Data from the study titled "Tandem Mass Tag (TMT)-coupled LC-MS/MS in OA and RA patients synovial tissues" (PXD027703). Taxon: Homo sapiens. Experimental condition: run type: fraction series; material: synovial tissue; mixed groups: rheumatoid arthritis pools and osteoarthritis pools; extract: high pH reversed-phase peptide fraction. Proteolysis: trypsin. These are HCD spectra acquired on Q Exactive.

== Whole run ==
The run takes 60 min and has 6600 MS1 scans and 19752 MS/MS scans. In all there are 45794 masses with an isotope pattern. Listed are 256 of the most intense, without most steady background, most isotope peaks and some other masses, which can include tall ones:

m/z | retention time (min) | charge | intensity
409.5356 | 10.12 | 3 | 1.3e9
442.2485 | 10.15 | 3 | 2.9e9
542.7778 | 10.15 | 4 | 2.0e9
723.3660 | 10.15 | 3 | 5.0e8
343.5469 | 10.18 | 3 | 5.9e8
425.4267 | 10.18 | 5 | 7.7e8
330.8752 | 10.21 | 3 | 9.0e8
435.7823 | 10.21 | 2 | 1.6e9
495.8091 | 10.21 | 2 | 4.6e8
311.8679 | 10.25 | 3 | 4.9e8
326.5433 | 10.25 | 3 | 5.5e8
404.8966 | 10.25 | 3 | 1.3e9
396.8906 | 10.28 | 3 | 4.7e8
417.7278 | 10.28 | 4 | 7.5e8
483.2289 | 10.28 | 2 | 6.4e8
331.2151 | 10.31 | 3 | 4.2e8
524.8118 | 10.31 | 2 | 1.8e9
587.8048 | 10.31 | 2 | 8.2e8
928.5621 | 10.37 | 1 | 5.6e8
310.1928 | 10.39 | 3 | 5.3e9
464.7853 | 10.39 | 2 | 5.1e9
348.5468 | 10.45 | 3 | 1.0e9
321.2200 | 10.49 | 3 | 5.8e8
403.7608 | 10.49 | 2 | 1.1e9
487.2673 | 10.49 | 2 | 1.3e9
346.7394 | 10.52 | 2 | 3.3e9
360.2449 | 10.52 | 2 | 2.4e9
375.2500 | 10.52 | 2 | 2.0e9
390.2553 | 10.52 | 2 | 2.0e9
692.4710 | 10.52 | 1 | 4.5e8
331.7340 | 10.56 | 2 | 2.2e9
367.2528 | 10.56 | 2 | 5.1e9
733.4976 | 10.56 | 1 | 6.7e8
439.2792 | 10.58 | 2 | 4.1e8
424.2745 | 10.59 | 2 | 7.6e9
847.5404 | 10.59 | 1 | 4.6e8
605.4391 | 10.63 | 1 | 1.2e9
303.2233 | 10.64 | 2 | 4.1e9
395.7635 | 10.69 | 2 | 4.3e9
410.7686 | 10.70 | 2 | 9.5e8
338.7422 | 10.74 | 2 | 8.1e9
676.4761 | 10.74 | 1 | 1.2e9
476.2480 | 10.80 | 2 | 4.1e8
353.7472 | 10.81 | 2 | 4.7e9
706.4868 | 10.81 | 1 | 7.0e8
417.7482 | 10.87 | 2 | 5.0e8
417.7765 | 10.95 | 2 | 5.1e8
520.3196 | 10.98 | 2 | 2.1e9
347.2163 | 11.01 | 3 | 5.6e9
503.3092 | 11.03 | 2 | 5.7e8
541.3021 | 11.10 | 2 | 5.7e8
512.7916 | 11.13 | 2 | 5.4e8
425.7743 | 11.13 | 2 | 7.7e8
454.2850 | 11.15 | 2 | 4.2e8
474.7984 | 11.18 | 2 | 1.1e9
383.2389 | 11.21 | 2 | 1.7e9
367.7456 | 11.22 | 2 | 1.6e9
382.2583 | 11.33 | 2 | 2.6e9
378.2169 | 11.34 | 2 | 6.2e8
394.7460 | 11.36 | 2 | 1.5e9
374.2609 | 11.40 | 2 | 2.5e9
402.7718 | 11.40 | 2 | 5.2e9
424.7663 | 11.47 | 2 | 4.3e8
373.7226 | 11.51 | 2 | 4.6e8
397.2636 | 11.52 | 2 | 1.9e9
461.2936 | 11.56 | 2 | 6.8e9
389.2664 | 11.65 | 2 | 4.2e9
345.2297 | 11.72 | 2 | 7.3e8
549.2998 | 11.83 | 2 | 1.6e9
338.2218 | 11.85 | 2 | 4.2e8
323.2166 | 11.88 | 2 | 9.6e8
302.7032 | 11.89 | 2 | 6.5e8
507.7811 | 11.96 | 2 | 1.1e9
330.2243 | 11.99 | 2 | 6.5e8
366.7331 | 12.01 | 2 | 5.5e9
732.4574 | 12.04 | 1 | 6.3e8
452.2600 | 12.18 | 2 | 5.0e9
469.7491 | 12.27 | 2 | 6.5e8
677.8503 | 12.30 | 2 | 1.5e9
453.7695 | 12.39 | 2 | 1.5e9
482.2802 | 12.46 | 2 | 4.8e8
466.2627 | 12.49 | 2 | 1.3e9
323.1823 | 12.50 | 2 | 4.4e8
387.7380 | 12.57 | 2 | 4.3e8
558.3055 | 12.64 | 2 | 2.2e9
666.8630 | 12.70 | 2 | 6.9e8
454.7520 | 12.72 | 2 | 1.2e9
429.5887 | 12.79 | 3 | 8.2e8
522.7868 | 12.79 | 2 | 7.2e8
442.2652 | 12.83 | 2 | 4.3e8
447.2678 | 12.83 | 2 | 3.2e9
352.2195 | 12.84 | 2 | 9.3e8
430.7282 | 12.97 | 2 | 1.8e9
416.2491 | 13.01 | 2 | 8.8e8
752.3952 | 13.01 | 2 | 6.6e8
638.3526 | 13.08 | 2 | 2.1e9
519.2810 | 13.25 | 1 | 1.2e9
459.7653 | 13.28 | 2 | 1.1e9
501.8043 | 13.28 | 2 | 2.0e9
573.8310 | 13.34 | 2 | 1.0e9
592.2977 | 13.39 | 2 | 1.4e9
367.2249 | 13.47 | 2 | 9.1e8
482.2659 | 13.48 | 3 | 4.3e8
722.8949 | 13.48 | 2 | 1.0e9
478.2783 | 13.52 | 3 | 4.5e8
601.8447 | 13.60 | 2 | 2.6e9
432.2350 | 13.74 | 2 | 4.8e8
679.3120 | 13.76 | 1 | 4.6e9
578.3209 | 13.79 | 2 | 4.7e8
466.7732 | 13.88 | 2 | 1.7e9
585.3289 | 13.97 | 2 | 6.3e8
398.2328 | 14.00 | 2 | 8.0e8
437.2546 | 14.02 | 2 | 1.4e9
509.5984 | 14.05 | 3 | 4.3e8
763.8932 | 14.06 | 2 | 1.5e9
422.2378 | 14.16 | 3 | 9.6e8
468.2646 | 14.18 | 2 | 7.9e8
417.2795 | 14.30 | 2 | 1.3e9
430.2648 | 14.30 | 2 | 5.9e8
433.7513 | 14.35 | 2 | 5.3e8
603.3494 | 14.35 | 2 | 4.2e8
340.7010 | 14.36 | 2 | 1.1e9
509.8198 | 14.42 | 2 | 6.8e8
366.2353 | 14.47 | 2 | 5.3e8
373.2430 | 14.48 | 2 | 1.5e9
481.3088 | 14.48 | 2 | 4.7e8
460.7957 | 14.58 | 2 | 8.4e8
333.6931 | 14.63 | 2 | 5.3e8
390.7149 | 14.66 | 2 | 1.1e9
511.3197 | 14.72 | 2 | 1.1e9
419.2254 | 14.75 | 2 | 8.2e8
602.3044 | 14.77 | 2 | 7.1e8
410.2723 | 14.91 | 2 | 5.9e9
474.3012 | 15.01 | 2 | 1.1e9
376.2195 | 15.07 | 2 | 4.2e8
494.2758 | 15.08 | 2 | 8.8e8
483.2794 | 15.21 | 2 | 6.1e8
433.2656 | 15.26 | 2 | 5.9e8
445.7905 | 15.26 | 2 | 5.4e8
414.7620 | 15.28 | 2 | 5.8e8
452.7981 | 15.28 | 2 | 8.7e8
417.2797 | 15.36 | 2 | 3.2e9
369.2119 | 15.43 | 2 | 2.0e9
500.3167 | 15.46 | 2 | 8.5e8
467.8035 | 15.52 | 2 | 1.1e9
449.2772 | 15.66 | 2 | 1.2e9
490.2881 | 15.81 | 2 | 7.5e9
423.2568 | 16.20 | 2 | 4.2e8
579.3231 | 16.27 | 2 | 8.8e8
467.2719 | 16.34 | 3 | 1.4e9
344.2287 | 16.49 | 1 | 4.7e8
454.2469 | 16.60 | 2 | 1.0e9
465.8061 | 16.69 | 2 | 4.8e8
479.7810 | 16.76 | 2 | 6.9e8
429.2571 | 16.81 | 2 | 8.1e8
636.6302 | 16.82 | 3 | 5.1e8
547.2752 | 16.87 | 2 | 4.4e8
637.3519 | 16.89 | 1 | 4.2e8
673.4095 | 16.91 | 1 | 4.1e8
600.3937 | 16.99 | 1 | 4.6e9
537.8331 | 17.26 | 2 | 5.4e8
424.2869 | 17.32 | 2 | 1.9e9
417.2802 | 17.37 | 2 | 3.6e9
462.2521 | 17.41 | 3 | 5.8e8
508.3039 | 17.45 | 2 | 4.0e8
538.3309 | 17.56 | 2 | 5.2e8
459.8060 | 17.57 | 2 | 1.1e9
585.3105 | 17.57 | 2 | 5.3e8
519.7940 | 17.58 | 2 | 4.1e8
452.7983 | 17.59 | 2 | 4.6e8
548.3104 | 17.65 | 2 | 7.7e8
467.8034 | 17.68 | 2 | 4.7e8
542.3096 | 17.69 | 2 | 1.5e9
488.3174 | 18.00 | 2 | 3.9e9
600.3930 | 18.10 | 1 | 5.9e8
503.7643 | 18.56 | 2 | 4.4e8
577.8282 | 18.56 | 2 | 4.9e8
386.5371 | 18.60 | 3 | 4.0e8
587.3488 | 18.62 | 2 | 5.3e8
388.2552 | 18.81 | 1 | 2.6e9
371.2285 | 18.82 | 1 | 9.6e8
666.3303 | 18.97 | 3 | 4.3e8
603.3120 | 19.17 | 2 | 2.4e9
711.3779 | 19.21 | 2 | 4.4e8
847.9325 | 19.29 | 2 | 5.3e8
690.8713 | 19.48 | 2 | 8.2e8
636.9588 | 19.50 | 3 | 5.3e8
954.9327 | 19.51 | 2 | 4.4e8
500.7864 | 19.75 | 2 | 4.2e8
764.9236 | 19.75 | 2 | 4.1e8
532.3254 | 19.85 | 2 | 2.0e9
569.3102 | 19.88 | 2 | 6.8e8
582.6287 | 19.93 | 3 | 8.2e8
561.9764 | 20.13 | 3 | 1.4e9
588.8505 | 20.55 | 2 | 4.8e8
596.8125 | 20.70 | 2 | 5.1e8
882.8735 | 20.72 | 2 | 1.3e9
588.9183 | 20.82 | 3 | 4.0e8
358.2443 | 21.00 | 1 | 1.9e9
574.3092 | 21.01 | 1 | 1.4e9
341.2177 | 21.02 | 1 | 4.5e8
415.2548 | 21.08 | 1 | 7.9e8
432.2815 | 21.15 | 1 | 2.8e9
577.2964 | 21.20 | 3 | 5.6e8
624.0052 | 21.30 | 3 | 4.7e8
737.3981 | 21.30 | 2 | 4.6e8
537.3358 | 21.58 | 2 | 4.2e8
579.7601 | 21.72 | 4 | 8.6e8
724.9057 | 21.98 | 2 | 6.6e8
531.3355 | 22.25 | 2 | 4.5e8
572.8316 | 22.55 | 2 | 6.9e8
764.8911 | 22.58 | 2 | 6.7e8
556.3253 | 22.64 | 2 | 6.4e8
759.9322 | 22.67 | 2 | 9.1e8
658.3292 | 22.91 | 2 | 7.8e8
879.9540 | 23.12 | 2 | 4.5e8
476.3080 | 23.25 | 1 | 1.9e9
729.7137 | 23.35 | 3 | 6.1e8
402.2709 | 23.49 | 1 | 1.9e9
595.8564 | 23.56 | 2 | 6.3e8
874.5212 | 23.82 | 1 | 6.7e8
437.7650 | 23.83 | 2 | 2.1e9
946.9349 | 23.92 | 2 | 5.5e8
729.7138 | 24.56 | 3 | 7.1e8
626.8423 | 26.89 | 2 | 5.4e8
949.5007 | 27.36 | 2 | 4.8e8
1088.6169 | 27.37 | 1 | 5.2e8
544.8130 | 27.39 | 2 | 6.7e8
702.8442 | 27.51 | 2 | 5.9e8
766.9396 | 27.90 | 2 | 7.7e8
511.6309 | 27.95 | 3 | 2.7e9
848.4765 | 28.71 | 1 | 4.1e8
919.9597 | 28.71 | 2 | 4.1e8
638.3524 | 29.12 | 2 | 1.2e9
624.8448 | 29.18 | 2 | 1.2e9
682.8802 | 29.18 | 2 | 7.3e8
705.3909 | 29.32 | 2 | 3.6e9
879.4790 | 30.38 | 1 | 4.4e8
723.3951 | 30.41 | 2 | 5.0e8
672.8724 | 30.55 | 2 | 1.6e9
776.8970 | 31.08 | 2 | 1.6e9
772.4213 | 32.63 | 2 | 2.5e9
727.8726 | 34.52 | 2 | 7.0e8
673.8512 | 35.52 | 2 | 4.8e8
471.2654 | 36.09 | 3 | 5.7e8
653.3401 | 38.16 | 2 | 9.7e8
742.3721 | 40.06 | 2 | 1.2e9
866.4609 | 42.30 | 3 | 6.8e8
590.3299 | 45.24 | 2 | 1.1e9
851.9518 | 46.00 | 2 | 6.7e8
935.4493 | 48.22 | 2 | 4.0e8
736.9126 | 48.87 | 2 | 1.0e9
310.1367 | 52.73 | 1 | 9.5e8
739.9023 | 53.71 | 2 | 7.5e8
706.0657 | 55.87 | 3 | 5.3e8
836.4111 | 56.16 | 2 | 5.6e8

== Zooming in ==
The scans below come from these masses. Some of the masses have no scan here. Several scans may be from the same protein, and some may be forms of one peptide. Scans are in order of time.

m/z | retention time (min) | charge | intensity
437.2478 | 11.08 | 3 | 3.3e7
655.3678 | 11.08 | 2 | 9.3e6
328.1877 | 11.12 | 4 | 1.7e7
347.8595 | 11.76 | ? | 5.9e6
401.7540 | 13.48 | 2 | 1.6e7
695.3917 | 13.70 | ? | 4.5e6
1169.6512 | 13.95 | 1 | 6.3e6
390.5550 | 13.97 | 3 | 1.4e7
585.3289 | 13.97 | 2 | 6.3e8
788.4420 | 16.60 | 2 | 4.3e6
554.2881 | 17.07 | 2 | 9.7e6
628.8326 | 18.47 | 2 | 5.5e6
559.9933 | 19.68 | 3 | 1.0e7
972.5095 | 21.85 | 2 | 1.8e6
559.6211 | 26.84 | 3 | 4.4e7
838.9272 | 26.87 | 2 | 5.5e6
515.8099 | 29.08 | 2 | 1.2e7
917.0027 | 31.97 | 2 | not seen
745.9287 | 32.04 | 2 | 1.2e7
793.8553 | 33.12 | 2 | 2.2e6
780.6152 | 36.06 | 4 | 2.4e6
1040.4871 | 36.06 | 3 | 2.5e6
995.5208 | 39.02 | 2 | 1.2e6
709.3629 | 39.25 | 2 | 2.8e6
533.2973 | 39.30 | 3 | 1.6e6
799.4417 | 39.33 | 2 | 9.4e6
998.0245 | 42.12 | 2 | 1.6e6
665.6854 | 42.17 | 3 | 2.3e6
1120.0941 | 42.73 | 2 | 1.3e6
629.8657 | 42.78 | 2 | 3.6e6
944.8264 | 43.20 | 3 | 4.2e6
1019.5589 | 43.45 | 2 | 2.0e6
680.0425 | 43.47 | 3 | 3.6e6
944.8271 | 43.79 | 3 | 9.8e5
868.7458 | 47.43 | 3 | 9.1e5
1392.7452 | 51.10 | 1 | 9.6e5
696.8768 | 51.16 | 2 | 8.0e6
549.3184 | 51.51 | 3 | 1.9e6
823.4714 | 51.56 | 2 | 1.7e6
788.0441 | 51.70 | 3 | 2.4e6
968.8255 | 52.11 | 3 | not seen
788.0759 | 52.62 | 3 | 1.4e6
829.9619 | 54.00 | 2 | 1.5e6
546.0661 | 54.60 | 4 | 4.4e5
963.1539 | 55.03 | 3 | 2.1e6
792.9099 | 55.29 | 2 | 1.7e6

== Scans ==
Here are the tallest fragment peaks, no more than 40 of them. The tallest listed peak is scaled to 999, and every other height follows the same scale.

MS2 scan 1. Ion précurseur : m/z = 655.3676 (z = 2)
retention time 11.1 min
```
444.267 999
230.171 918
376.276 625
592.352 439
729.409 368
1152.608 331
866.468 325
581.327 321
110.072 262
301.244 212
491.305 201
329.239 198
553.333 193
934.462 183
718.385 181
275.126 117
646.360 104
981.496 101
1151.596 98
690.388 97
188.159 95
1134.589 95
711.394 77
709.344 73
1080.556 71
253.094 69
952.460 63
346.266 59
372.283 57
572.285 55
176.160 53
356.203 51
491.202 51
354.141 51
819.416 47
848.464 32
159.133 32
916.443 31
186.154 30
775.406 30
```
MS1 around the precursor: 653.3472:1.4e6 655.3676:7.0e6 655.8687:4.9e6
Candidate peptides:
#1 (+229.16)-VDHHTDK(+229.16) (99%)
Annotation: 444.267 b2, 230.171 tag ion, 376.276 y1, 592.352 y3, 729.409 y4, 866.468 y5, 581.327 b3, 110.072 immonium H, 301.244 a1, 491.305 y2, 329.239 b1, 553.333 a3, 934.462 b6, 718.385 b4, 275.126 int HH, 646.360 parent-H2O^2, 981.496 y6, 690.388 a4, 711.394 y4-H2O, 253.094 int DH, 356.203 y4-H2O^2, 491.202 int DHHT, 354.141 int HTD, 848.464 y5-H2O, 916.443 b6-H2O

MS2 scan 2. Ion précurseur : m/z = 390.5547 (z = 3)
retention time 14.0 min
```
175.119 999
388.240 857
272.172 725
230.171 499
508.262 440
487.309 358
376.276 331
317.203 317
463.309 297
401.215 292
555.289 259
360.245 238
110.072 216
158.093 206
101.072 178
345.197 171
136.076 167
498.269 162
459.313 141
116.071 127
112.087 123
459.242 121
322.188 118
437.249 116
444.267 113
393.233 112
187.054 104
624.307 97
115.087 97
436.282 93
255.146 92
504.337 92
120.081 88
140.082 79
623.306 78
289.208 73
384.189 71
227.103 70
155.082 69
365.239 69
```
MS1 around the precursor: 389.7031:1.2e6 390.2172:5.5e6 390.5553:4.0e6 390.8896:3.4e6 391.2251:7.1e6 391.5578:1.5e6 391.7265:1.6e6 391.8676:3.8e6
Candidate peptides:
#1 (+229.16)-SAVQGPPER (99%)
Annotation: 175.119 y1, 388.240 b2, 230.171 tag ion, 487.309 b3, 317.203 b1, 401.215 y3, 555.289 y5, 360.245 a2, 158.093 y1-NH3, 101.072 immonium Q, 498.269 y4, 459.313 a3, 112.087 immonium R-NH3, 289.208 a1, 384.189 y3-NH3, 227.103 int PE, 155.082 int GP

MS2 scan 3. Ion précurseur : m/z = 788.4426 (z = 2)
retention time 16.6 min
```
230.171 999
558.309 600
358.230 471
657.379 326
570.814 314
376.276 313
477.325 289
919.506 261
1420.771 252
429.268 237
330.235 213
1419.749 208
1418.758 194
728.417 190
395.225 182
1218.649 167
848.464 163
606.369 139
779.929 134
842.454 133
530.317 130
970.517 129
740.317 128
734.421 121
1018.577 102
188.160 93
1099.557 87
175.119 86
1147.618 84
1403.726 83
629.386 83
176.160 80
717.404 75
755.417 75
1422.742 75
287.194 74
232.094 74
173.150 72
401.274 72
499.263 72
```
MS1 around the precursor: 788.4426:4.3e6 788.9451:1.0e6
Candidate peptides:
#1 (+229.16)-QAEVANQETK(+229.16) (99%)
Annotation: 230.171 tag ion, 558.309 b3, 358.230 b1, 657.379 b4, 376.276 y1, 477.325 y2, 919.506 y6, 429.268 b2, 330.235 a1, 728.417 b5, 1218.649 y9, 848.464 y5, 606.369 y3, 779.929 parent-NH3^2, 842.454 b6, 530.317 a3, 970.517 b7, 734.421 y4, 1018.577 y7, 1099.557 b8, 1147.618 y8, 629.386 a4, 717.404 y4-NH3, 401.274 a2

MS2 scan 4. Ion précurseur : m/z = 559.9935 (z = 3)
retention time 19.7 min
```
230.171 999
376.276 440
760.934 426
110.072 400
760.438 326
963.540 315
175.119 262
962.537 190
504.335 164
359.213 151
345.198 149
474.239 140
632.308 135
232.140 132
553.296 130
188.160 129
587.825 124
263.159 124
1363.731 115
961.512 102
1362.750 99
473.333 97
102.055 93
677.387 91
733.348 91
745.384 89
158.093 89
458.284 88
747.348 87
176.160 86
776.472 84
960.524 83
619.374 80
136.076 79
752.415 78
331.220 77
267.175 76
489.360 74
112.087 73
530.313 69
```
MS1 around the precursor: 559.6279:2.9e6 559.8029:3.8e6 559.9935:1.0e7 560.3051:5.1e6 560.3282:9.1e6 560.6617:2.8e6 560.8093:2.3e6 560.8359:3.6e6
Candidate peptides:
#1 (+229.16)-EDLK(+229.16)DDQK(+229.16) (99%)
Annotation: 230.171 tag ion, 376.276 y1, 504.335 y2, 359.213 b1, 474.239 b2, 587.825 b6^2, 102.055 immonium E, 331.220 a1, 530.313 b5^2

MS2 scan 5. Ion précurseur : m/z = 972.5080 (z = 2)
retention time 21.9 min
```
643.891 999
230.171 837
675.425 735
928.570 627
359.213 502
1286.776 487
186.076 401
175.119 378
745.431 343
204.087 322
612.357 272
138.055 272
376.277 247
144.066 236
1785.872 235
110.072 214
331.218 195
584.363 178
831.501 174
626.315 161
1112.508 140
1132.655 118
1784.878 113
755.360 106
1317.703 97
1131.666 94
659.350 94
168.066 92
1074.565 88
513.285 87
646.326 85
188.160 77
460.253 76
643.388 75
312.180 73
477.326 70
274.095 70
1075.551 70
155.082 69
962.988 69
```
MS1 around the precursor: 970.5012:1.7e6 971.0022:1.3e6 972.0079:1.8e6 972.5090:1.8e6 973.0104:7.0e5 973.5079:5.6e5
Candidate peptides:
#1 (+229.16)-K(+229.16)EDEVEEWQHR isolated at M+1 (99%)
Annotation: 230.171 tag ion, 175.119 y1, 110.072 immonium H, 831.501 b3, 626.315 y4, 1112.508 y8, 755.360 y5, 1317.703 b7, 659.350 b7^2, 312.180 y2, 962.988 parent-H2O^2

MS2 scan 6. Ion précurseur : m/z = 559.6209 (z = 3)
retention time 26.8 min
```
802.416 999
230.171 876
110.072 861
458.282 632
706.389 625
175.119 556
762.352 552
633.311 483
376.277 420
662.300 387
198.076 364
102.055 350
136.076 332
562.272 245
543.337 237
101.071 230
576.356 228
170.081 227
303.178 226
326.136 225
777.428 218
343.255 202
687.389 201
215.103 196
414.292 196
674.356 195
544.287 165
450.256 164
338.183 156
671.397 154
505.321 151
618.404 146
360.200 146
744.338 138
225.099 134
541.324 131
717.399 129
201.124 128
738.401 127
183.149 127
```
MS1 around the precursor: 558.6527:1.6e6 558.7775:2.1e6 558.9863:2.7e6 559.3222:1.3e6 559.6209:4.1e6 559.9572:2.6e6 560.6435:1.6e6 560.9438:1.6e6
Candidate peptides:
#1 (+229.16)-IDTQDIEASHYR (99%)
Annotation: 802.416 b5, 230.171 tag ion, 110.072 immonium H, 458.282 b2, 175.119 y1, 762.352 y6, 633.311 y5, 102.055 immonium E, 136.076 immonium Y, 562.272 y4, 101.071 immonium Q, 343.255 b1, 687.389 b4, 338.183 y2, 744.338 y6-H2O, 225.099 int SH, 541.324 b3-H2O

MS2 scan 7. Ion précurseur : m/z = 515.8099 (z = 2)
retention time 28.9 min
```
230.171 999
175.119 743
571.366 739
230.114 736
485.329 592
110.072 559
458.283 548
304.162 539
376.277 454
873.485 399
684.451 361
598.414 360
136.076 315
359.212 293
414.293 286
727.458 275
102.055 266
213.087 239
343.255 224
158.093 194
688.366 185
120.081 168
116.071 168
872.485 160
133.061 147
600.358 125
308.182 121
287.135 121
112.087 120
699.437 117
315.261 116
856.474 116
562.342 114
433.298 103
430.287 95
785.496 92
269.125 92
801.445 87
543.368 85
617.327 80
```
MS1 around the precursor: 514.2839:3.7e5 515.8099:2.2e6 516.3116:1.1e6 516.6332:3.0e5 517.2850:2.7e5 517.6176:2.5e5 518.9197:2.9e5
Candidate peptides:
#1 (+229.16)-LAALEER (99%)
Annotation: 230.171 tag ion, 175.119 y1, 485.329 b3, 304.162 y2, 598.414 b4, 414.293 b2, 727.458 b5, 102.055 immonium E, 343.255 b1, 158.093 y1-NH3, 688.366 y6, 287.135 y2-NH3, 112.087 immonium R-NH3, 315.261 a1, 617.327 y5

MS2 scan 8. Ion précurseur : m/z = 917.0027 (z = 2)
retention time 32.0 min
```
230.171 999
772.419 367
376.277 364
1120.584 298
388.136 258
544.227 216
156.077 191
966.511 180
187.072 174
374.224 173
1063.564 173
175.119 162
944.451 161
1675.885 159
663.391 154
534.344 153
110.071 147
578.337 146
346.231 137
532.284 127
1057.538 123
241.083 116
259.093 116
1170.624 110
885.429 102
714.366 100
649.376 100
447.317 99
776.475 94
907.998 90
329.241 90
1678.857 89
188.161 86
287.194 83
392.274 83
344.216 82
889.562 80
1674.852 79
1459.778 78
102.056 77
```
Candidate peptides:
#1 (+229.16)-GSPNETELIESAK(+229.16) (99%)
Annotation: 230.171 tag ion, 376.277 y1, 374.224 b2, 944.451 b7, 663.391 y4, 534.344 y3, 346.231 a2, 1057.538 b8, 1170.624 b9, 714.366 b5, 447.317 y2, 776.475 y5, 907.998 parent-H2O^2, 287.194 b1, 889.562 y6, 1459.778 y11, 102.056 immonium E

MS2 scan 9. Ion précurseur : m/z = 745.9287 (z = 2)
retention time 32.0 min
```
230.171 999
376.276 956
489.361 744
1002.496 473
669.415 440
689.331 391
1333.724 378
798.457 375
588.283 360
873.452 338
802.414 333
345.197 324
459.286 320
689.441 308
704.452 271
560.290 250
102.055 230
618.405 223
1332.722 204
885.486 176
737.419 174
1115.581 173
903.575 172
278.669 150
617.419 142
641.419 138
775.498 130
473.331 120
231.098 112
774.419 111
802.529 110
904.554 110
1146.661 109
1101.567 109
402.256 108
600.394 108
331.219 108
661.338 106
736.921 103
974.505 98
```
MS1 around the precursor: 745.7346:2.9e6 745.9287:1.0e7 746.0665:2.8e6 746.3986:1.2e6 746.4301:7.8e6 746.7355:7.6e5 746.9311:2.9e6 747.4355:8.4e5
Candidate peptides:
#1 (+229.16)-DNETLAELK(+229.16) (99%)
Annotation: 230.171 tag ion, 376.276 y1, 489.361 y2, 1002.496 b7, 689.331 b4, 588.283 b3, 873.452 b6, 802.414 b5, 345.197 b1, 689.441 y4, 560.290 a3, 102.055 immonium E, 618.405 y3, 737.419 parent-NH3^2, 1115.581 b8, 903.575 y6, 231.098 int ET, 774.419 a5, 802.529 y5, 1146.661 y8, 600.394 y3-H2O, 661.338 a4, 736.921 parent-H2O^2, 974.505 a7
Looks chimeric with: (+229.16)-TAGPLESSETEEASQLK(+229.16)/3 at m/z 745.73, with 402.256 b2, 617.419 y3, 669.415 b5, 704.452 y4, 798.457 b6, 885.486 b7, 1101.567 b9

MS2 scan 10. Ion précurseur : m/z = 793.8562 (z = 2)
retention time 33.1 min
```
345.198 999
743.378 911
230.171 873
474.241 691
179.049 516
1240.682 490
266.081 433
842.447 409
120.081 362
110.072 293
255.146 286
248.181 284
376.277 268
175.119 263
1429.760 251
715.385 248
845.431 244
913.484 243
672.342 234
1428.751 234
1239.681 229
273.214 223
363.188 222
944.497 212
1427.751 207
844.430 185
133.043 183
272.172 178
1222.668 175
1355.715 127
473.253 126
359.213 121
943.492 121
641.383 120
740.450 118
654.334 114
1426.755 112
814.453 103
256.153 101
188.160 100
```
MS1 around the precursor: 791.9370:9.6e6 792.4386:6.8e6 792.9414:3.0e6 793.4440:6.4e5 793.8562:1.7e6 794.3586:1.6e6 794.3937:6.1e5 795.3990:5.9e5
Candidate peptides:
#1 (+229.16)-EDPTAVAC(+57.02)TFSC(+57.02) (99%)
Annotation: 743.378 b5, 230.171 tag ion, 474.241 b2, 179.049 y1, 266.081 y2, 842.447 b6, 120.081 immonium F, 715.385 a5, 913.484 b7, 672.342 b4, 133.043 immonium C(cam), 359.213 b1, 654.334 b4-H2O, 814.453 a6

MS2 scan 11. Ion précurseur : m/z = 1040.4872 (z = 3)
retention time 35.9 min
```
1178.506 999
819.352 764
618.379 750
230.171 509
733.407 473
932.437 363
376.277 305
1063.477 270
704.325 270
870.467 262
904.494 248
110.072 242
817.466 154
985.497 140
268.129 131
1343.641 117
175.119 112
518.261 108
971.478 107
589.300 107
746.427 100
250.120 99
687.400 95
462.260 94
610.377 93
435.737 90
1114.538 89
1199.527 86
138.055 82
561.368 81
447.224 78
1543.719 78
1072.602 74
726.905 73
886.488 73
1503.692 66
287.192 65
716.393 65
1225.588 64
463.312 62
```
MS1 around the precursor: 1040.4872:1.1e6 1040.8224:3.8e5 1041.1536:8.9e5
Candidate peptides:
#1 (+229.16)-GC(+57.02)AADDIMDPTSLAETQEDHN(+0.98)GGQK(+229.16) (99%)
Annotation: 1178.506 b9, 819.352 b6, 618.379 y4, 230.171 tag ion, 733.407 y5, 932.437 b7, 376.277 y1, 1063.477 b8, 704.325 b5, 870.467 y6, 110.072 immonium H, 985.497 y7, 1343.641 y10, 518.261 b3, 971.478 y16^2, 589.300 b4, 435.737 y6^2, 1114.538 y8, 447.224 b2, 1543.719 y12, 287.192 b1

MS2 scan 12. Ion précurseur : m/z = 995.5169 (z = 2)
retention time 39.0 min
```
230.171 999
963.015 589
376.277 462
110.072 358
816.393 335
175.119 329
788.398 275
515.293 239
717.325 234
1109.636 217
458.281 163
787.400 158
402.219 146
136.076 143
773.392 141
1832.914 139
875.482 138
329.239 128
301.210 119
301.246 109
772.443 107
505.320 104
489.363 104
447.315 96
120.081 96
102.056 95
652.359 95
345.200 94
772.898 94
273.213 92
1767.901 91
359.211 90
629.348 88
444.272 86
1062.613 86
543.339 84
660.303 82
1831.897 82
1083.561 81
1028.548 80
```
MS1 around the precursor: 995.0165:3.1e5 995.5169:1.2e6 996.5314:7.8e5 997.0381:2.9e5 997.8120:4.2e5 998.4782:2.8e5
Candidate peptides: unidentified

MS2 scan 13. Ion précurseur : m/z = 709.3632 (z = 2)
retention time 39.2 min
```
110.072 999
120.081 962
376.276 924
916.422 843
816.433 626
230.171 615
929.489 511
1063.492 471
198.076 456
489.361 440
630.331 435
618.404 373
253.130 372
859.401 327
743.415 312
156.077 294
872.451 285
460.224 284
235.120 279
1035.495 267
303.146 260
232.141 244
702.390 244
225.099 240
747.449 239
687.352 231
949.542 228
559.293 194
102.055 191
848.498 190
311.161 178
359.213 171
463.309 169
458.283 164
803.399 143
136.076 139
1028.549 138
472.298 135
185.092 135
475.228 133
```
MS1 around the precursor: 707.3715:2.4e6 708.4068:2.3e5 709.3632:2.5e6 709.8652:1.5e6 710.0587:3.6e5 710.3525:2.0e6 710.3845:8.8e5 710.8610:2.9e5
Candidate peptides:
#1 (+229.16)-DDVALEGVSHF (99%)
Annotation: 110.072 immonium H, 120.081 immonium F, 230.171 tag ion, 630.331 b4, 743.415 b5, 872.451 b6, 460.224 b2, 303.146 y2, 559.293 b3, 102.055 immonium E, 1028.549 b8

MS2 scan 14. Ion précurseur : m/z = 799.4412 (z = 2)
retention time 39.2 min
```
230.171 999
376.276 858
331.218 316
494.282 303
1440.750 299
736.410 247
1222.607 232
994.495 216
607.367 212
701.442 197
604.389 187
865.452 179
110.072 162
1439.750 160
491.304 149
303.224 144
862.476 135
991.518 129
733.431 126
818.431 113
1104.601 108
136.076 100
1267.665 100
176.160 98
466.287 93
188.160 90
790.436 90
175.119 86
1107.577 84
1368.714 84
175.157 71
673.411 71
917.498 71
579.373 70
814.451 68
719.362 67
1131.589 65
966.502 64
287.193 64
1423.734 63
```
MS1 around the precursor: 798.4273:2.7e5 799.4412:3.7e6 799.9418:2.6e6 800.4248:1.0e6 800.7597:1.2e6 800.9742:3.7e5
Candidate peptides:
#1 (+229.16)-TYLEEELDK(+229.16) (99%)
Annotation: 230.171 tag ion, 376.276 y1, 331.218 b1, 494.282 b2, 736.410 b4, 1222.607 b8, 994.495 b6, 607.367 b3, 604.389 y3, 865.452 b5, 491.304 y2, 303.224 a1, 862.476 y5, 991.518 y6, 733.431 y4, 1104.601 y7, 136.076 immonium Y, 1267.665 y8, 466.287 a2, 790.436 parent-H2O^2, 1107.577 b7, 579.373 a3, 966.502 a6

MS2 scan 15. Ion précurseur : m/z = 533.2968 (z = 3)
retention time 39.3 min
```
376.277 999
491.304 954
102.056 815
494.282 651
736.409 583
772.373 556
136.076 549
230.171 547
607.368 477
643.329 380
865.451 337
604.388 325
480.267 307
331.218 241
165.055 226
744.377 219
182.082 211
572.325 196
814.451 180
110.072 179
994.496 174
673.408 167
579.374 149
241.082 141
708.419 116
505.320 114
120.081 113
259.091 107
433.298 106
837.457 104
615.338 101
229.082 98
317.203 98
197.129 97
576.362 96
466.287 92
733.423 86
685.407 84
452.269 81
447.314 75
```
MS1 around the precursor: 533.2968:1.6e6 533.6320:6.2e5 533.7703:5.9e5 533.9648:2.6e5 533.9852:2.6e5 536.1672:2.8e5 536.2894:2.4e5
Same neutral mass as scan 14, at another charge and at about the same time. Recurring here: that scan's b2, b3, b4, b5, b6, y1, y2 and y3.
Candidate peptides:
#1 (+229.16)-TYLEEELDK(+229.16) (99%)
Annotation: 376.277 y1, 491.304 y2, 102.056 immonium E, 494.282 b2, 736.409 b4, 136.076 immonium Y, 230.171 tag ion, 607.368 b3, 865.451 b5, 604.388 y3, 331.218 b1, 994.496 b6, 579.374 a3, 241.082 int EE-H2O, 708.419 a4, 259.091 int EE, 837.457 a5, 466.287 a2

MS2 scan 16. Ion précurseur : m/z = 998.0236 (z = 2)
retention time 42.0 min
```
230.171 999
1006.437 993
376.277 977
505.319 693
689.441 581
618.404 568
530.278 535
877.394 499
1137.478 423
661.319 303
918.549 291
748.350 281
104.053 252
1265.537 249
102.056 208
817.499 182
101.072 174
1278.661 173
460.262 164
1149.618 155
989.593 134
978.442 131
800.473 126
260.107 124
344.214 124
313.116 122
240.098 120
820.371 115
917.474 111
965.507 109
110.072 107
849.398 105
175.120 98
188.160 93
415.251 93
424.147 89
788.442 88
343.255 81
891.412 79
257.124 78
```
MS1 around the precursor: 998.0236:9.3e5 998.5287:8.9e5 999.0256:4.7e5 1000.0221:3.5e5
Candidate peptides:
#1 (+229.16)-TEISGAEIAEEMEK(+229.16) (90%)
Annotation: 230.171 tag ion, 376.277 y1, 505.319 y2, 104.053 immonium M, 102.056 immonium E, 1278.661 y9, 460.262 b2, 917.474 b7, 788.442 b6

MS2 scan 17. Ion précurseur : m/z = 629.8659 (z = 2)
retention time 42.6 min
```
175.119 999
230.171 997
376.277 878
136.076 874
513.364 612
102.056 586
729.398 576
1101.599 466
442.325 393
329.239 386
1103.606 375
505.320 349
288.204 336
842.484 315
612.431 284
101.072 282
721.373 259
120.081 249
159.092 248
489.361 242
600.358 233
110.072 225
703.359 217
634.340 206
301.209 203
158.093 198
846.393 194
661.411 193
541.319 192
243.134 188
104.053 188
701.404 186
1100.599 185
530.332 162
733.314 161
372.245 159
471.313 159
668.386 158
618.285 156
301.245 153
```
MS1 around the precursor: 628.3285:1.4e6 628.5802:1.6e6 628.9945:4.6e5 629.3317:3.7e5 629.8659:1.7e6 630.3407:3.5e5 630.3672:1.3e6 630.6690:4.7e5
Candidate peptides:
#1 (+229.16)-AAVEELLER (99%)
Annotation: 175.119 y1, 230.171 tag ion, 102.056 immonium E, 729.398 b5, 842.484 b6, 600.358 b4, 301.209 b1, 158.093 y1-NH3, 701.404 a5, 530.332 y4, 372.245 b2, 471.313 b3

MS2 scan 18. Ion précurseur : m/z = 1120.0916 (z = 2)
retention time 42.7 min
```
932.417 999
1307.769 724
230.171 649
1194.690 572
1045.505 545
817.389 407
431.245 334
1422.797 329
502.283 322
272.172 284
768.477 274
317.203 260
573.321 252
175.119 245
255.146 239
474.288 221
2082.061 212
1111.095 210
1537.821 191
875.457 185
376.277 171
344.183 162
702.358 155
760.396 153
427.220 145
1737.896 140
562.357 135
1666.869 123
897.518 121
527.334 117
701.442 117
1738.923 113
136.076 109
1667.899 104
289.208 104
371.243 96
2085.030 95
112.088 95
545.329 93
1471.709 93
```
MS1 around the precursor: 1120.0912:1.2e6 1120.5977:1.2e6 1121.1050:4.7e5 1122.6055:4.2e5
Candidate peptides:
#1 (+229.16)-SNAAEDDLPTVELQGVVPR (99%)
Annotation: 932.417 b7, 1307.769 y12, 230.171 tag ion, 1194.690 y11, 1045.505 b8, 817.389 b6, 431.245 b2, 1422.797 y13, 502.283 b3, 272.172 y2, 768.477 y7, 317.203 b1, 573.321 b4, 175.119 y1, 255.146 y2-NH3, 474.288 a3, 1111.095 parent-H2O^2, 1537.821 y14, 702.358 b5, 427.220 int DLPT, 1737.896 y16, 1666.869 y15, 897.518 y8, 527.334 y5, 289.208 a1, 371.243 y3, 112.088 immonium R-NH3, 545.329 a4, 1471.709 b12

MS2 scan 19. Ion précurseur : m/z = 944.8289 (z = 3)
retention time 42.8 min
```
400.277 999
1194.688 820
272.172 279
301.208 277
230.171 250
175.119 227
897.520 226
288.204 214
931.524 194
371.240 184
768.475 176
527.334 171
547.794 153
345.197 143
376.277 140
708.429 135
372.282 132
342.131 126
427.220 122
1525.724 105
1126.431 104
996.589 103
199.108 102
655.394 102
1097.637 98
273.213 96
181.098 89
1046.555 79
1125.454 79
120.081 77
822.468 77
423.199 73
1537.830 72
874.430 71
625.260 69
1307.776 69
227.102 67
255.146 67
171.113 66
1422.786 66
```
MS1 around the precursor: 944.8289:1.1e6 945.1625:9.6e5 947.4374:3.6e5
Candidate peptides:
#1 (+229.16)-AVPPNNSNAAEDDLPTVELQGVVPR isolated at M+1 (75%)
#2 (+229.16)-AVPPNNSN(+0.98)AAEDDLPTVELQGVVPR (10%)
A deamidated peptide is hard to tell from a heavier isotope of the unmodified one.
Annotation (first sequence): 400.277 b2, 1194.688 y11, 272.172 y2, 301.208 b1, 230.171 tag ion, 175.119 y1, 897.520 y8, 371.240 y3, 768.475 y7, 527.334 y5, 708.429 b5, 372.282 a2, 427.220 int DLPT, 996.589 y9, 199.108 int PT, 655.394 y6, 1097.637 y10, 273.213 a1, 181.098 int PT-H2O, 822.468 b6, 423.199 int PPNN, 1537.830 y14, 1307.776 y12, 255.146 y2-NH3, 171.113 int PT-CO, 1422.786 y13

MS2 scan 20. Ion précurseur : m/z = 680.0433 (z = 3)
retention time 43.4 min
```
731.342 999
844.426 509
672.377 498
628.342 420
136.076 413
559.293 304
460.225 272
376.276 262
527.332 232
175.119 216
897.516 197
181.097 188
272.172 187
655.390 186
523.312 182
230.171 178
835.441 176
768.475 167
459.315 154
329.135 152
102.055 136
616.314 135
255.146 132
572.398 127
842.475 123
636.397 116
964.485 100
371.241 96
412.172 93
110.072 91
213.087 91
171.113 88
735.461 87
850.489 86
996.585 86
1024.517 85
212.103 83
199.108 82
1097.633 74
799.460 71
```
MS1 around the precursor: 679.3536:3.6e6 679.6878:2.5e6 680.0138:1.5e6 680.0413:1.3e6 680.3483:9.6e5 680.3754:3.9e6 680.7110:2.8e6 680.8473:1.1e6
Compared with scan 18, the neutral mass is about 201.06 Da lighter. Recurring here: that scan's y1, y2, y3, y5, y7 and y8. Shifted by that mass: scan 18's b6 to 616.314 (b4 here), b7 to 731.342 (b5 here), b8 to 844.426 (b6 here).
Candidate peptides:
#1 (+229.16)-AAEDDLPTVELQGVVPR (99%)
Annotation: 731.342 b5, 844.426 b6, 527.332 y5, 175.119 y1, 897.516 y8, 181.097 int PT-H2O, 272.172 y2, 655.390 y6, 230.171 tag ion, 768.475 y7, 102.055 immonium E, 616.314 b4, 255.146 y2-NH3, 371.241 y3, 171.113 int PT-CO, 996.585 y9, 1024.517 b8-H2O, 199.108 int PT, 1097.633 y10

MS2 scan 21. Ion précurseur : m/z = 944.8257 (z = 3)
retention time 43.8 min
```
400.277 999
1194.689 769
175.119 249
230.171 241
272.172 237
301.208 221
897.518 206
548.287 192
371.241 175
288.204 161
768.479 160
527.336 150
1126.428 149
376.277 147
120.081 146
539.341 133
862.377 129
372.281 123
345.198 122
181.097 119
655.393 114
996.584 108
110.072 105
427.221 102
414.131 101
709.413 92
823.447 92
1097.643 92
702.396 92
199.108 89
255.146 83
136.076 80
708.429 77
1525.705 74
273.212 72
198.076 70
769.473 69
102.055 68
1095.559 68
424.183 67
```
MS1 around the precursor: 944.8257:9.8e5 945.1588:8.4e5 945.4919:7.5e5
Against scan 18, the neutral mass is about 593.29 Da heavier. Shared peaks include scan 18's y1, y2, y3, y5, y7, y8 and y11. Shifted by that mass: that scan's b3 to 1095.559 (b9 here), b7 to 1525.705 (b13 here).
Candidate peptides:
#1 (+229.16)-AVPPN(+0.98)NSNAAEDDLPTVELQGVVPR (50%)
#2 (+229.16)-AVPPNN(+0.98)SNAAEDDLPTVELQGVVPR (45%)
Same sequence; the site is what is uncertain.
Annotation (first sequence): 400.277 b2, 1194.689 y11, 175.119 y1, 230.171 tag ion, 272.172 y2, 301.208 b1, 897.518 y8, 371.241 y3, 768.479 y7, 527.336 y5, 372.281 a2, 181.097 int PT-H2O, 655.393 y6, 996.584 y9, 427.221 int DLPT, 709.413 b5, 823.447 b6, 1097.643 y10, 199.108 int PT, 255.146 y2-NH3, 1525.705 b13, 273.212 a1, 102.055 immonium E, 1095.559 b9, 424.183 int PPN(+0.98)N

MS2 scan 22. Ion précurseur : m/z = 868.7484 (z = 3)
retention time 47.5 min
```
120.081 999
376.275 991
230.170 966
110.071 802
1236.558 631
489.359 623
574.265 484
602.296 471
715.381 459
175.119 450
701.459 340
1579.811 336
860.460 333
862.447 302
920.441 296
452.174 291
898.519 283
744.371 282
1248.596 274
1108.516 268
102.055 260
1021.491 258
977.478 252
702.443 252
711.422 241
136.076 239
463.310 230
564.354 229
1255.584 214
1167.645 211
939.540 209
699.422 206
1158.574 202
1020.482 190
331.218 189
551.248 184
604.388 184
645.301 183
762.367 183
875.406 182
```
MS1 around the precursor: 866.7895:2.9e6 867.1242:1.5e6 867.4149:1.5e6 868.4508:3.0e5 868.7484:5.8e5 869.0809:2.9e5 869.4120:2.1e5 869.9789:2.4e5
Candidate peptides:
#1 (+229.16)-GEADLFDSGDIFSTGTGSQSVER (99%)
Annotation: 120.081 immonium F, 230.170 tag ion, 1236.558 b10, 602.296 b4, 715.381 b5, 175.119 y1, 862.447 b6, 920.441 y9, 744.371 y7-H2O, 1108.516 y11, 102.055 immonium E, 1021.491 y10, 977.478 b7, 1255.584 y12, 762.367 y7
Looks chimeric with: (+229.16)-DNDAVFEIDIK(+229.16)/2 at m/z 868.98, with 376.275 y1, 489.359 y2, 574.265 b3, 604.388 y3, 645.301 b4, 1020.482 b7, 1248.596 b9

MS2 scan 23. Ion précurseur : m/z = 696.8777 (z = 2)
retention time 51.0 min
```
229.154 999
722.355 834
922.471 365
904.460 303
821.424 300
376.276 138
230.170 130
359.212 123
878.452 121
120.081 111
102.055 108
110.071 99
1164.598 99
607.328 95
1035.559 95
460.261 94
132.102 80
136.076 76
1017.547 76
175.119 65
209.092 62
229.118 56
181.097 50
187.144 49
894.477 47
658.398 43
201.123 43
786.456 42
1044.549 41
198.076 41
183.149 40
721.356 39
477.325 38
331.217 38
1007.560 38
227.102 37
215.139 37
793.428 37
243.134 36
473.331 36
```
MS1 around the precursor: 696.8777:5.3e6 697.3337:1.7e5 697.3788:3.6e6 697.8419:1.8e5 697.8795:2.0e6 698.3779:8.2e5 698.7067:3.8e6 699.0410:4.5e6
Candidate peptides:
#1 (+229.16)-ETFDVTLEPL (99%)
Annotation: 229.154 y2, 722.355 b4, 922.471 b6, 904.460 b6-H2O, 821.424 b5, 230.170 tag ion, 359.212 b1, 120.081 immonium F, 102.055 immonium E, 1164.598 b8, 607.328 b3, 1035.559 b7, 460.261 b2, 132.102 y1, 1017.547 b7-H2O, 209.092 int EP-H2O, 187.144 int TL-CO, 894.477 a6, 201.123 int VT, 331.217 a1, 1007.560 a7, 227.102 int EP, 215.139 int TL, 793.428 a5, 243.134 int LE

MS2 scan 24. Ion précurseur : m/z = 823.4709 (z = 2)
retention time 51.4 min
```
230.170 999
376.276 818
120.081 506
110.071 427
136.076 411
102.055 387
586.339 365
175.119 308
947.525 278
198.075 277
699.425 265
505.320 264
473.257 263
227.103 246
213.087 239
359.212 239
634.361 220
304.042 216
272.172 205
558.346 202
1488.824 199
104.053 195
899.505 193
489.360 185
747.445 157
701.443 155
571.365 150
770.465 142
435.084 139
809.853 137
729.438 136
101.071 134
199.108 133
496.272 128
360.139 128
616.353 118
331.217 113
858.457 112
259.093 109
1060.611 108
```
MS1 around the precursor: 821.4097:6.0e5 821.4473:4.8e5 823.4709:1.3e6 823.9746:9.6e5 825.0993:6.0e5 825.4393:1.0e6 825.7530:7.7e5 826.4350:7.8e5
Candidate peptides:
#1 (+229.16)-ENLIAELEEK(+229.16) (90%)
Annotation: 230.170 tag ion, 376.276 y1, 102.055 immonium E, 586.339 b3, 947.525 y6, 699.425 b4, 505.320 y2, 473.257 b2, 359.212 b1, 634.361 y3, 558.346 a3, 899.505 b6, 747.445 y4, 770.465 b5, 729.438 y4-H2O, 616.353 y3-H2O, 331.217 a1, 1060.611 y7

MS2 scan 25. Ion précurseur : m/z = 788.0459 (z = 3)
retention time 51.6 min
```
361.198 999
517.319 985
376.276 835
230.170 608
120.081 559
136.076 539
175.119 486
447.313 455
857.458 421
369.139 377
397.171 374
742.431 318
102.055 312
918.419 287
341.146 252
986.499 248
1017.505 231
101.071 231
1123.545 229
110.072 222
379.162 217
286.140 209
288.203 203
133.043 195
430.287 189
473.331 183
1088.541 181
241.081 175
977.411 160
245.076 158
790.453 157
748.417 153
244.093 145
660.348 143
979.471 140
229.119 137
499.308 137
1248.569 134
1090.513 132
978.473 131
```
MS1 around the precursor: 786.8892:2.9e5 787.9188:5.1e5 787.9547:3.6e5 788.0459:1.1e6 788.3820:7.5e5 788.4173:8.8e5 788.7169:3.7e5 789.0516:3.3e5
Candidate peptides:
#1 (+229.16)-SLSPQDEQC(+57.02)AVEEALDWR (99%)
Annotation: 361.198 y2, 517.319 b3, 230.170 tag ion, 175.119 y1, 857.458 b6, 742.431 b5, 102.055 immonium E, 341.146 int PQD, 986.499 b7, 1017.505 y8, 101.071 immonium Q, 133.043 immonium C(cam), 430.287 b2, 1088.541 y9, 660.348 y5, 499.308 b3-H2O, 1248.569 y10

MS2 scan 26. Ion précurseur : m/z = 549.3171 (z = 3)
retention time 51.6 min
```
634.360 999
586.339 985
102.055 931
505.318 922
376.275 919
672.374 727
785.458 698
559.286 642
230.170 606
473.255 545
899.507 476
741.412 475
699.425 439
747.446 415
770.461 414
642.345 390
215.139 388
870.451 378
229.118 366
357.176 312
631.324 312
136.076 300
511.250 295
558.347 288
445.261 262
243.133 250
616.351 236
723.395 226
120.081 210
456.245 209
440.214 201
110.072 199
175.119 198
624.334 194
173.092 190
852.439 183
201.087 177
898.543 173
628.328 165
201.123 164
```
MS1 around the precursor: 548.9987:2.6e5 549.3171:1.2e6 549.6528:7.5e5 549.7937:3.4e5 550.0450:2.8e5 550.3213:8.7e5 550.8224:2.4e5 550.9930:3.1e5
The same neutral mass as scan 24, at another charge and at about the same time. Recurring here: that scan's b3, b4, b5, b6, y1, y2, y3 and y4.
Candidate peptides:
#1 (+229.16)-ENLIAELEEK(+229.16) (99%)
Annotation: 634.360 y3, 586.339 b3, 102.055 immonium E, 505.318 y2, 376.275 y1, 230.170 tag ion, 473.255 b2, 899.507 b6, 699.425 b4, 747.446 y4, 770.461 b5, 215.139 int EL-CO, 558.347 a3, 445.261 a2, 243.133 int EL, 616.351 y3-H2O, 173.092 int AE-CO, 201.087 int AE

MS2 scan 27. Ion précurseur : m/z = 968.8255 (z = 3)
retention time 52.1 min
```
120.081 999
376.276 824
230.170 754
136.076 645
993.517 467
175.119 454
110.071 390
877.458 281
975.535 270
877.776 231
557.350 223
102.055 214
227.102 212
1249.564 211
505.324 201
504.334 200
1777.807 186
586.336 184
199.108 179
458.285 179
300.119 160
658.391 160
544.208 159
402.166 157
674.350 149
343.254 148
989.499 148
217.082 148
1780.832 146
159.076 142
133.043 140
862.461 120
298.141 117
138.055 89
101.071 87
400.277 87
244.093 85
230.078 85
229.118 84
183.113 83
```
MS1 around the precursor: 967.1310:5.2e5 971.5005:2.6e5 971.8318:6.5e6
Candidate peptides:
#1 (+229.16)-DDTIM(+15.99)ATESEVTAFAVLDQDQK(+229.16) isolated at M+3 (60%)
Annotation: 120.081 immonium F, 376.276 y1, 230.170 tag ion, 975.535 y6, 102.055 immonium E, 504.334 y2, 674.350 b4, 862.461 y5, 101.071 immonium Q

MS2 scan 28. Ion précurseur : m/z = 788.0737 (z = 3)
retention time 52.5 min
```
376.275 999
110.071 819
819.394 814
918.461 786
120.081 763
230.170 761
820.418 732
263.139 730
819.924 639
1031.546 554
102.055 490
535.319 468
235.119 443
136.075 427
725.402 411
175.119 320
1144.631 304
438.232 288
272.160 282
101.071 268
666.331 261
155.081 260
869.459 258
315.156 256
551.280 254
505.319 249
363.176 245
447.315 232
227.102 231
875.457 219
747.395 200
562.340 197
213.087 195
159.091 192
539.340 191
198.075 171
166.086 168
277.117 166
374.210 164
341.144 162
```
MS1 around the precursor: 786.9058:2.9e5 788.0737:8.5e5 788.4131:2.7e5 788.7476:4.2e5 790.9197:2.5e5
Candidate peptides:
#1 (+229.16)-ETETEVLLLEHDVPHQPF (80%)
Annotation: 110.071 immonium H, 819.394 b5, 918.461 b6, 120.081 immonium F, 230.170 tag ion, 820.418 b12^2+i, 263.139 y2, 819.924 b12^2, 1031.546 b7, 102.055 immonium E, 1144.631 b8, 101.071 immonium Q, 869.459 b13^2, 363.176 int PHQ, 166.086 y1

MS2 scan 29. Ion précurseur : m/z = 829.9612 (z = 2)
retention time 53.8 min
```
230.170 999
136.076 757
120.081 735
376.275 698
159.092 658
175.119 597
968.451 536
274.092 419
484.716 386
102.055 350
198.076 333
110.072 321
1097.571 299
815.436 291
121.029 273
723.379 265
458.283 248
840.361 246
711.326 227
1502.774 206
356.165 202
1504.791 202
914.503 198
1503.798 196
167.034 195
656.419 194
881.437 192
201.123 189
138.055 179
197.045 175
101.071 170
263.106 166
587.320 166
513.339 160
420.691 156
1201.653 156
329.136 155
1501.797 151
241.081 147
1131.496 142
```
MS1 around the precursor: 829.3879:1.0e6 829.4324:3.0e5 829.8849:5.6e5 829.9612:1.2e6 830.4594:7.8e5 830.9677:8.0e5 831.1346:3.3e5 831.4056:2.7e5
Candidate peptides:
#1 (+229.16)-LDEVEVLTENLR (90%)
Annotation: 230.170 tag ion, 175.119 y1, 102.055 immonium E, 815.436 b5, 458.283 b2, 914.503 b6, 587.320 b3, 1201.653 y10

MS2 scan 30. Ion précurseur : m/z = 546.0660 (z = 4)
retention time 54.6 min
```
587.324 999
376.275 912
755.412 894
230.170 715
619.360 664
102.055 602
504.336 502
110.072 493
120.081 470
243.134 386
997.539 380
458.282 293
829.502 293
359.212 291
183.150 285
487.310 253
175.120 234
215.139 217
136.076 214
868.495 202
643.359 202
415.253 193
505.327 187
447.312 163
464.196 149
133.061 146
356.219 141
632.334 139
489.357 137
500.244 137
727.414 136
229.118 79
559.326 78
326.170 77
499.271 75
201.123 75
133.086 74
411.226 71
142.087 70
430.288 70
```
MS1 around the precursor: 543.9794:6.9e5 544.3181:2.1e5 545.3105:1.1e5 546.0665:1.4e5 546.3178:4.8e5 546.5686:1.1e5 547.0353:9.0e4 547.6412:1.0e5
Candidate peptides:
#1 (+229.16)-EVEPALELLEPIDQK(+229.16) (99%)
Annotation: 587.324 b3, 376.275 y1, 755.412 b5, 230.170 tag ion, 619.360 y3, 102.055 immonium E, 504.336 y2, 243.134 int LE, 997.539 b7, 458.282 b2, 829.502 y5, 359.212 b1, 487.310 y2-NH3, 215.139 int LE-CO, 868.495 b6, 415.253 y5^2, 356.219 int LEL, 727.414 a5, 229.118 int VE, 559.326 a3, 326.170 int VEP, 201.123 int VE-CO, 411.226 int EPAL, 430.288 a2

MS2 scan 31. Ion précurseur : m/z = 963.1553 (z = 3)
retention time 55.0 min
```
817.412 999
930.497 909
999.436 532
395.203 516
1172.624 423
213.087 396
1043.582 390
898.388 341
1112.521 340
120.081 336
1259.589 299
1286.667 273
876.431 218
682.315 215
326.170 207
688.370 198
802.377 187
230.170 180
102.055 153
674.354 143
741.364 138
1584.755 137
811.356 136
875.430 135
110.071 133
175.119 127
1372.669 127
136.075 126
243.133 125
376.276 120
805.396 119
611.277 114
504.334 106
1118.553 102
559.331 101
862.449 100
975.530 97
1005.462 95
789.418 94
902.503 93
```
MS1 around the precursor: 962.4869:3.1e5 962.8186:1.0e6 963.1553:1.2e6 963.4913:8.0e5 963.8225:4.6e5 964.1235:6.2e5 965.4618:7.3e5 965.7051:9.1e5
Candidate peptides:
#1 (+229.16)-DDTIMATESEVTAFAVLDQDQK(+229.16) isolated at M+2 (90%)
Annotation: 120.081 immonium F, 876.431 b6, 230.170 tag ion, 102.055 immonium E, 674.354 b4, 376.276 y1, 805.396 b5, 504.334 y2, 862.449 y5, 975.530 y6

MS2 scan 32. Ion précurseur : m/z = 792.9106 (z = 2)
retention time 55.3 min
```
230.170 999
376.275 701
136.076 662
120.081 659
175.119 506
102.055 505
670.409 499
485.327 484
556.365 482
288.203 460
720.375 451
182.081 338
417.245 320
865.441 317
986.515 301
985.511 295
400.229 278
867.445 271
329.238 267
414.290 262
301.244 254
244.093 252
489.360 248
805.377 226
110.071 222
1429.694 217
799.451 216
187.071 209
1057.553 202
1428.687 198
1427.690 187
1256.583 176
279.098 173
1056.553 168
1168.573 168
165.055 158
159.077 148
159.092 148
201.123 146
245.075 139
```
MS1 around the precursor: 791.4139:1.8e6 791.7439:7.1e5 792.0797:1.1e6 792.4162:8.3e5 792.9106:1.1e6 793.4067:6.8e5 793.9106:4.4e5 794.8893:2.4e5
Candidate peptides:
#1 (+229.16)-VFEDFVSDELR (99%)
Annotation: 230.170 tag ion, 120.081 immonium F, 175.119 y1, 102.055 immonium E, 288.203 y2, 720.375 b4, 417.245 y3, 865.441 y7, 867.445 b5, 329.238 b1, 301.244 a1, 1256.583 y10, 1168.573 b8

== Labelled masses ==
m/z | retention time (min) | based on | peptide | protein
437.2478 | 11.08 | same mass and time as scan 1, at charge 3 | (+229.16)-VDHHTDK(+229.16) | F13A1
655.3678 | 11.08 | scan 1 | (+229.16)-VDHHTDK(+229.16) | F13A1
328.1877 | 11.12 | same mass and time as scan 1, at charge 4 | (+229.16)-VDHHTDK(+229.16) | F13A1
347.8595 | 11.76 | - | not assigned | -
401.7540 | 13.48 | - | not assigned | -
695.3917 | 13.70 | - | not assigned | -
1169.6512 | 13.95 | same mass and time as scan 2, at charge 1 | (+229.16)-SAVQGPPER | IGHA1 (or a close relative)
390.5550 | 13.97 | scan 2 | (+229.16)-SAVQGPPER | IGHA1 (or a close relative)
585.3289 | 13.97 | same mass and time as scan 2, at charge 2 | (+229.16)-SAVQGPPER | IGHA1 (or a close relative)
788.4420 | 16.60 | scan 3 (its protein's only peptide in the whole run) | (+229.16)-QAEVANQETK(+229.16) | HMGN1 (rests on one peptide)
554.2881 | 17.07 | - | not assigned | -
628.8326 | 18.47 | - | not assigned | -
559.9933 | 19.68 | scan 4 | (+229.16)-EDLK(+229.16)DDQK(+229.16) | C5
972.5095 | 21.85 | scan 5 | (+229.16)-K(+229.16)EDEVEEWQHR isolated at M+1 | EZR
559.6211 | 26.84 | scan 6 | (+229.16)-IDTQDIEASHYR | C5
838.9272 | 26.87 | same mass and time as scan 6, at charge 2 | (+229.16)-IDTQDIEASHYR | C5
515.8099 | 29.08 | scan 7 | (+229.16)-LAALEER | OLFML3
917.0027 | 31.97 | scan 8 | (+229.16)-GSPNETELIESAK(+229.16) | RNF213
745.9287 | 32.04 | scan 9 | (+229.16)-DNETLAELK(+229.16) | TMOD3
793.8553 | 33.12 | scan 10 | (+229.16)-EDPTAVAC(+57.02)TFSC(+57.02) | COPG1
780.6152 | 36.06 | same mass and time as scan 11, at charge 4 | (+229.16)-GC(+57.02)AADDIMDPTSLAETQEDHN(+0.98)GGQK(+229.16) | ITGB2
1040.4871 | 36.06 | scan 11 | (+229.16)-GC(+57.02)AADDIMDPTSLAETQEDHN(+0.98)GGQK(+229.16) | ITGB2
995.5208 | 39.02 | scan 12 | not assigned | -
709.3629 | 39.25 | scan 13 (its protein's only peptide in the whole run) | (+229.16)-DDVALEGVSHF | FTL (rests on one peptide)
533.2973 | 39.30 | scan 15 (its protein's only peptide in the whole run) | (+229.16)-TYLEEELDK(+229.16) | KYNU (rests on one peptide)
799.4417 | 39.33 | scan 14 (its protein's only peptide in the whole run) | (+229.16)-TYLEEELDK(+229.16) | KYNU (rests on one peptide)
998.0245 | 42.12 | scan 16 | (+229.16)-TEISGAEIAEEMEK(+229.16) | ASAP2
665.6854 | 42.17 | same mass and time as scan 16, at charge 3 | (+229.16)-TEISGAEIAEEMEK(+229.16) | ASAP2
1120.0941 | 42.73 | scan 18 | (+229.16)-SNAAEDDLPTVELQGVVPR | F13A1
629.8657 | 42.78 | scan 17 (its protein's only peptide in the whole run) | (+229.16)-AAVEELLER | TBCC (rests on one peptide)
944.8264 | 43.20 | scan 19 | (+229.16)-AVPPNNSNAAEDDLPTVELQGVVPR isolated at M+1 (uncertain) | F13A1
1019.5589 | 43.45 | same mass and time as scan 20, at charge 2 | (+229.16)-AAEDDLPTVELQGVVPR | F13A1
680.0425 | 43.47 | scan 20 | (+229.16)-AAEDDLPTVELQGVVPR | F13A1
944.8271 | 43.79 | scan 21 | (+229.16)-AVPPN(+0.98)NSNAAEDDLPTVELQGVVPR (site uncertain) | F13A1
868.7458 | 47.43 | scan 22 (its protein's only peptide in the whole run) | (+229.16)-GEADLFDSGDIFSTGTGSQSVER | WASHC2A (or a close relative) (rests on one peptide)
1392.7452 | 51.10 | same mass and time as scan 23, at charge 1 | (+229.16)-ETFDVTLEPL | F13A1
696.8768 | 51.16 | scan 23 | (+229.16)-ETFDVTLEPL | F13A1
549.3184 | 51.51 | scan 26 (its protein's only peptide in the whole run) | (+229.16)-ENLIAELEEK(+229.16) | SUDS3 (rests on one peptide)
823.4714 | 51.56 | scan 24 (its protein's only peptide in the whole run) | (+229.16)-ENLIAELEEK(+229.16) | SUDS3 (rests on one peptide)
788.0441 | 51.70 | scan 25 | (+229.16)-SLSPQDEQC(+57.02)AVEEALDWR | RNF213
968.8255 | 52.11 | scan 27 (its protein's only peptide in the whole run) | (+229.16)-DDTIM(+15.99)ATESEVTAFAVLDQDQK(+229.16) isolated at M+3 (uncertain) | ADK, if the peptide is right (rests on one peptide)
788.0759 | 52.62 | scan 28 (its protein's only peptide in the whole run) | (+229.16)-ETETEVLLLEHDVPHQPF (uncertain) | DIS3, if the peptide is right (rests on one peptide)
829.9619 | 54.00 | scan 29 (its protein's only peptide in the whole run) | (+229.16)-LDEVEVLTENLR | RBSN (rests on one peptide)
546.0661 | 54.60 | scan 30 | (+229.16)-EVEPALELLEPIDQK(+229.16) | GDI1
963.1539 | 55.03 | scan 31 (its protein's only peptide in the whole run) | (+229.16)-DDTIMATESEVTAFAVLDQDQK(+229.16) isolated at M+2 | ADK (rests on one peptide)
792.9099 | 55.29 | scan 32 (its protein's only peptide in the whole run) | (+229.16)-VFEDFVSDELR | SUMF2 (rests on one peptide)

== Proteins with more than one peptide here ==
- Scans 1, 18, 19, 20, 21 and 23: 5 peptides of Coagulation factor XIII A chain (F13A1, P00488). These scans cover residues 14-38, 63-69 and 572-581 of its 732 residues.
- Scans 4 and 6: 2 peptides of Complement C5 (C5, P01031). These scans cover residues 273-280 and 1381-1392 of its 1676 residues.
- Scans 8 and 25: 2 peptides of E3 ubiquitin-protein ligase RNF213 (RNF213, Q63HN8). These scans cover residues 1126-1143 and 2903-2915 of its 5207 residues.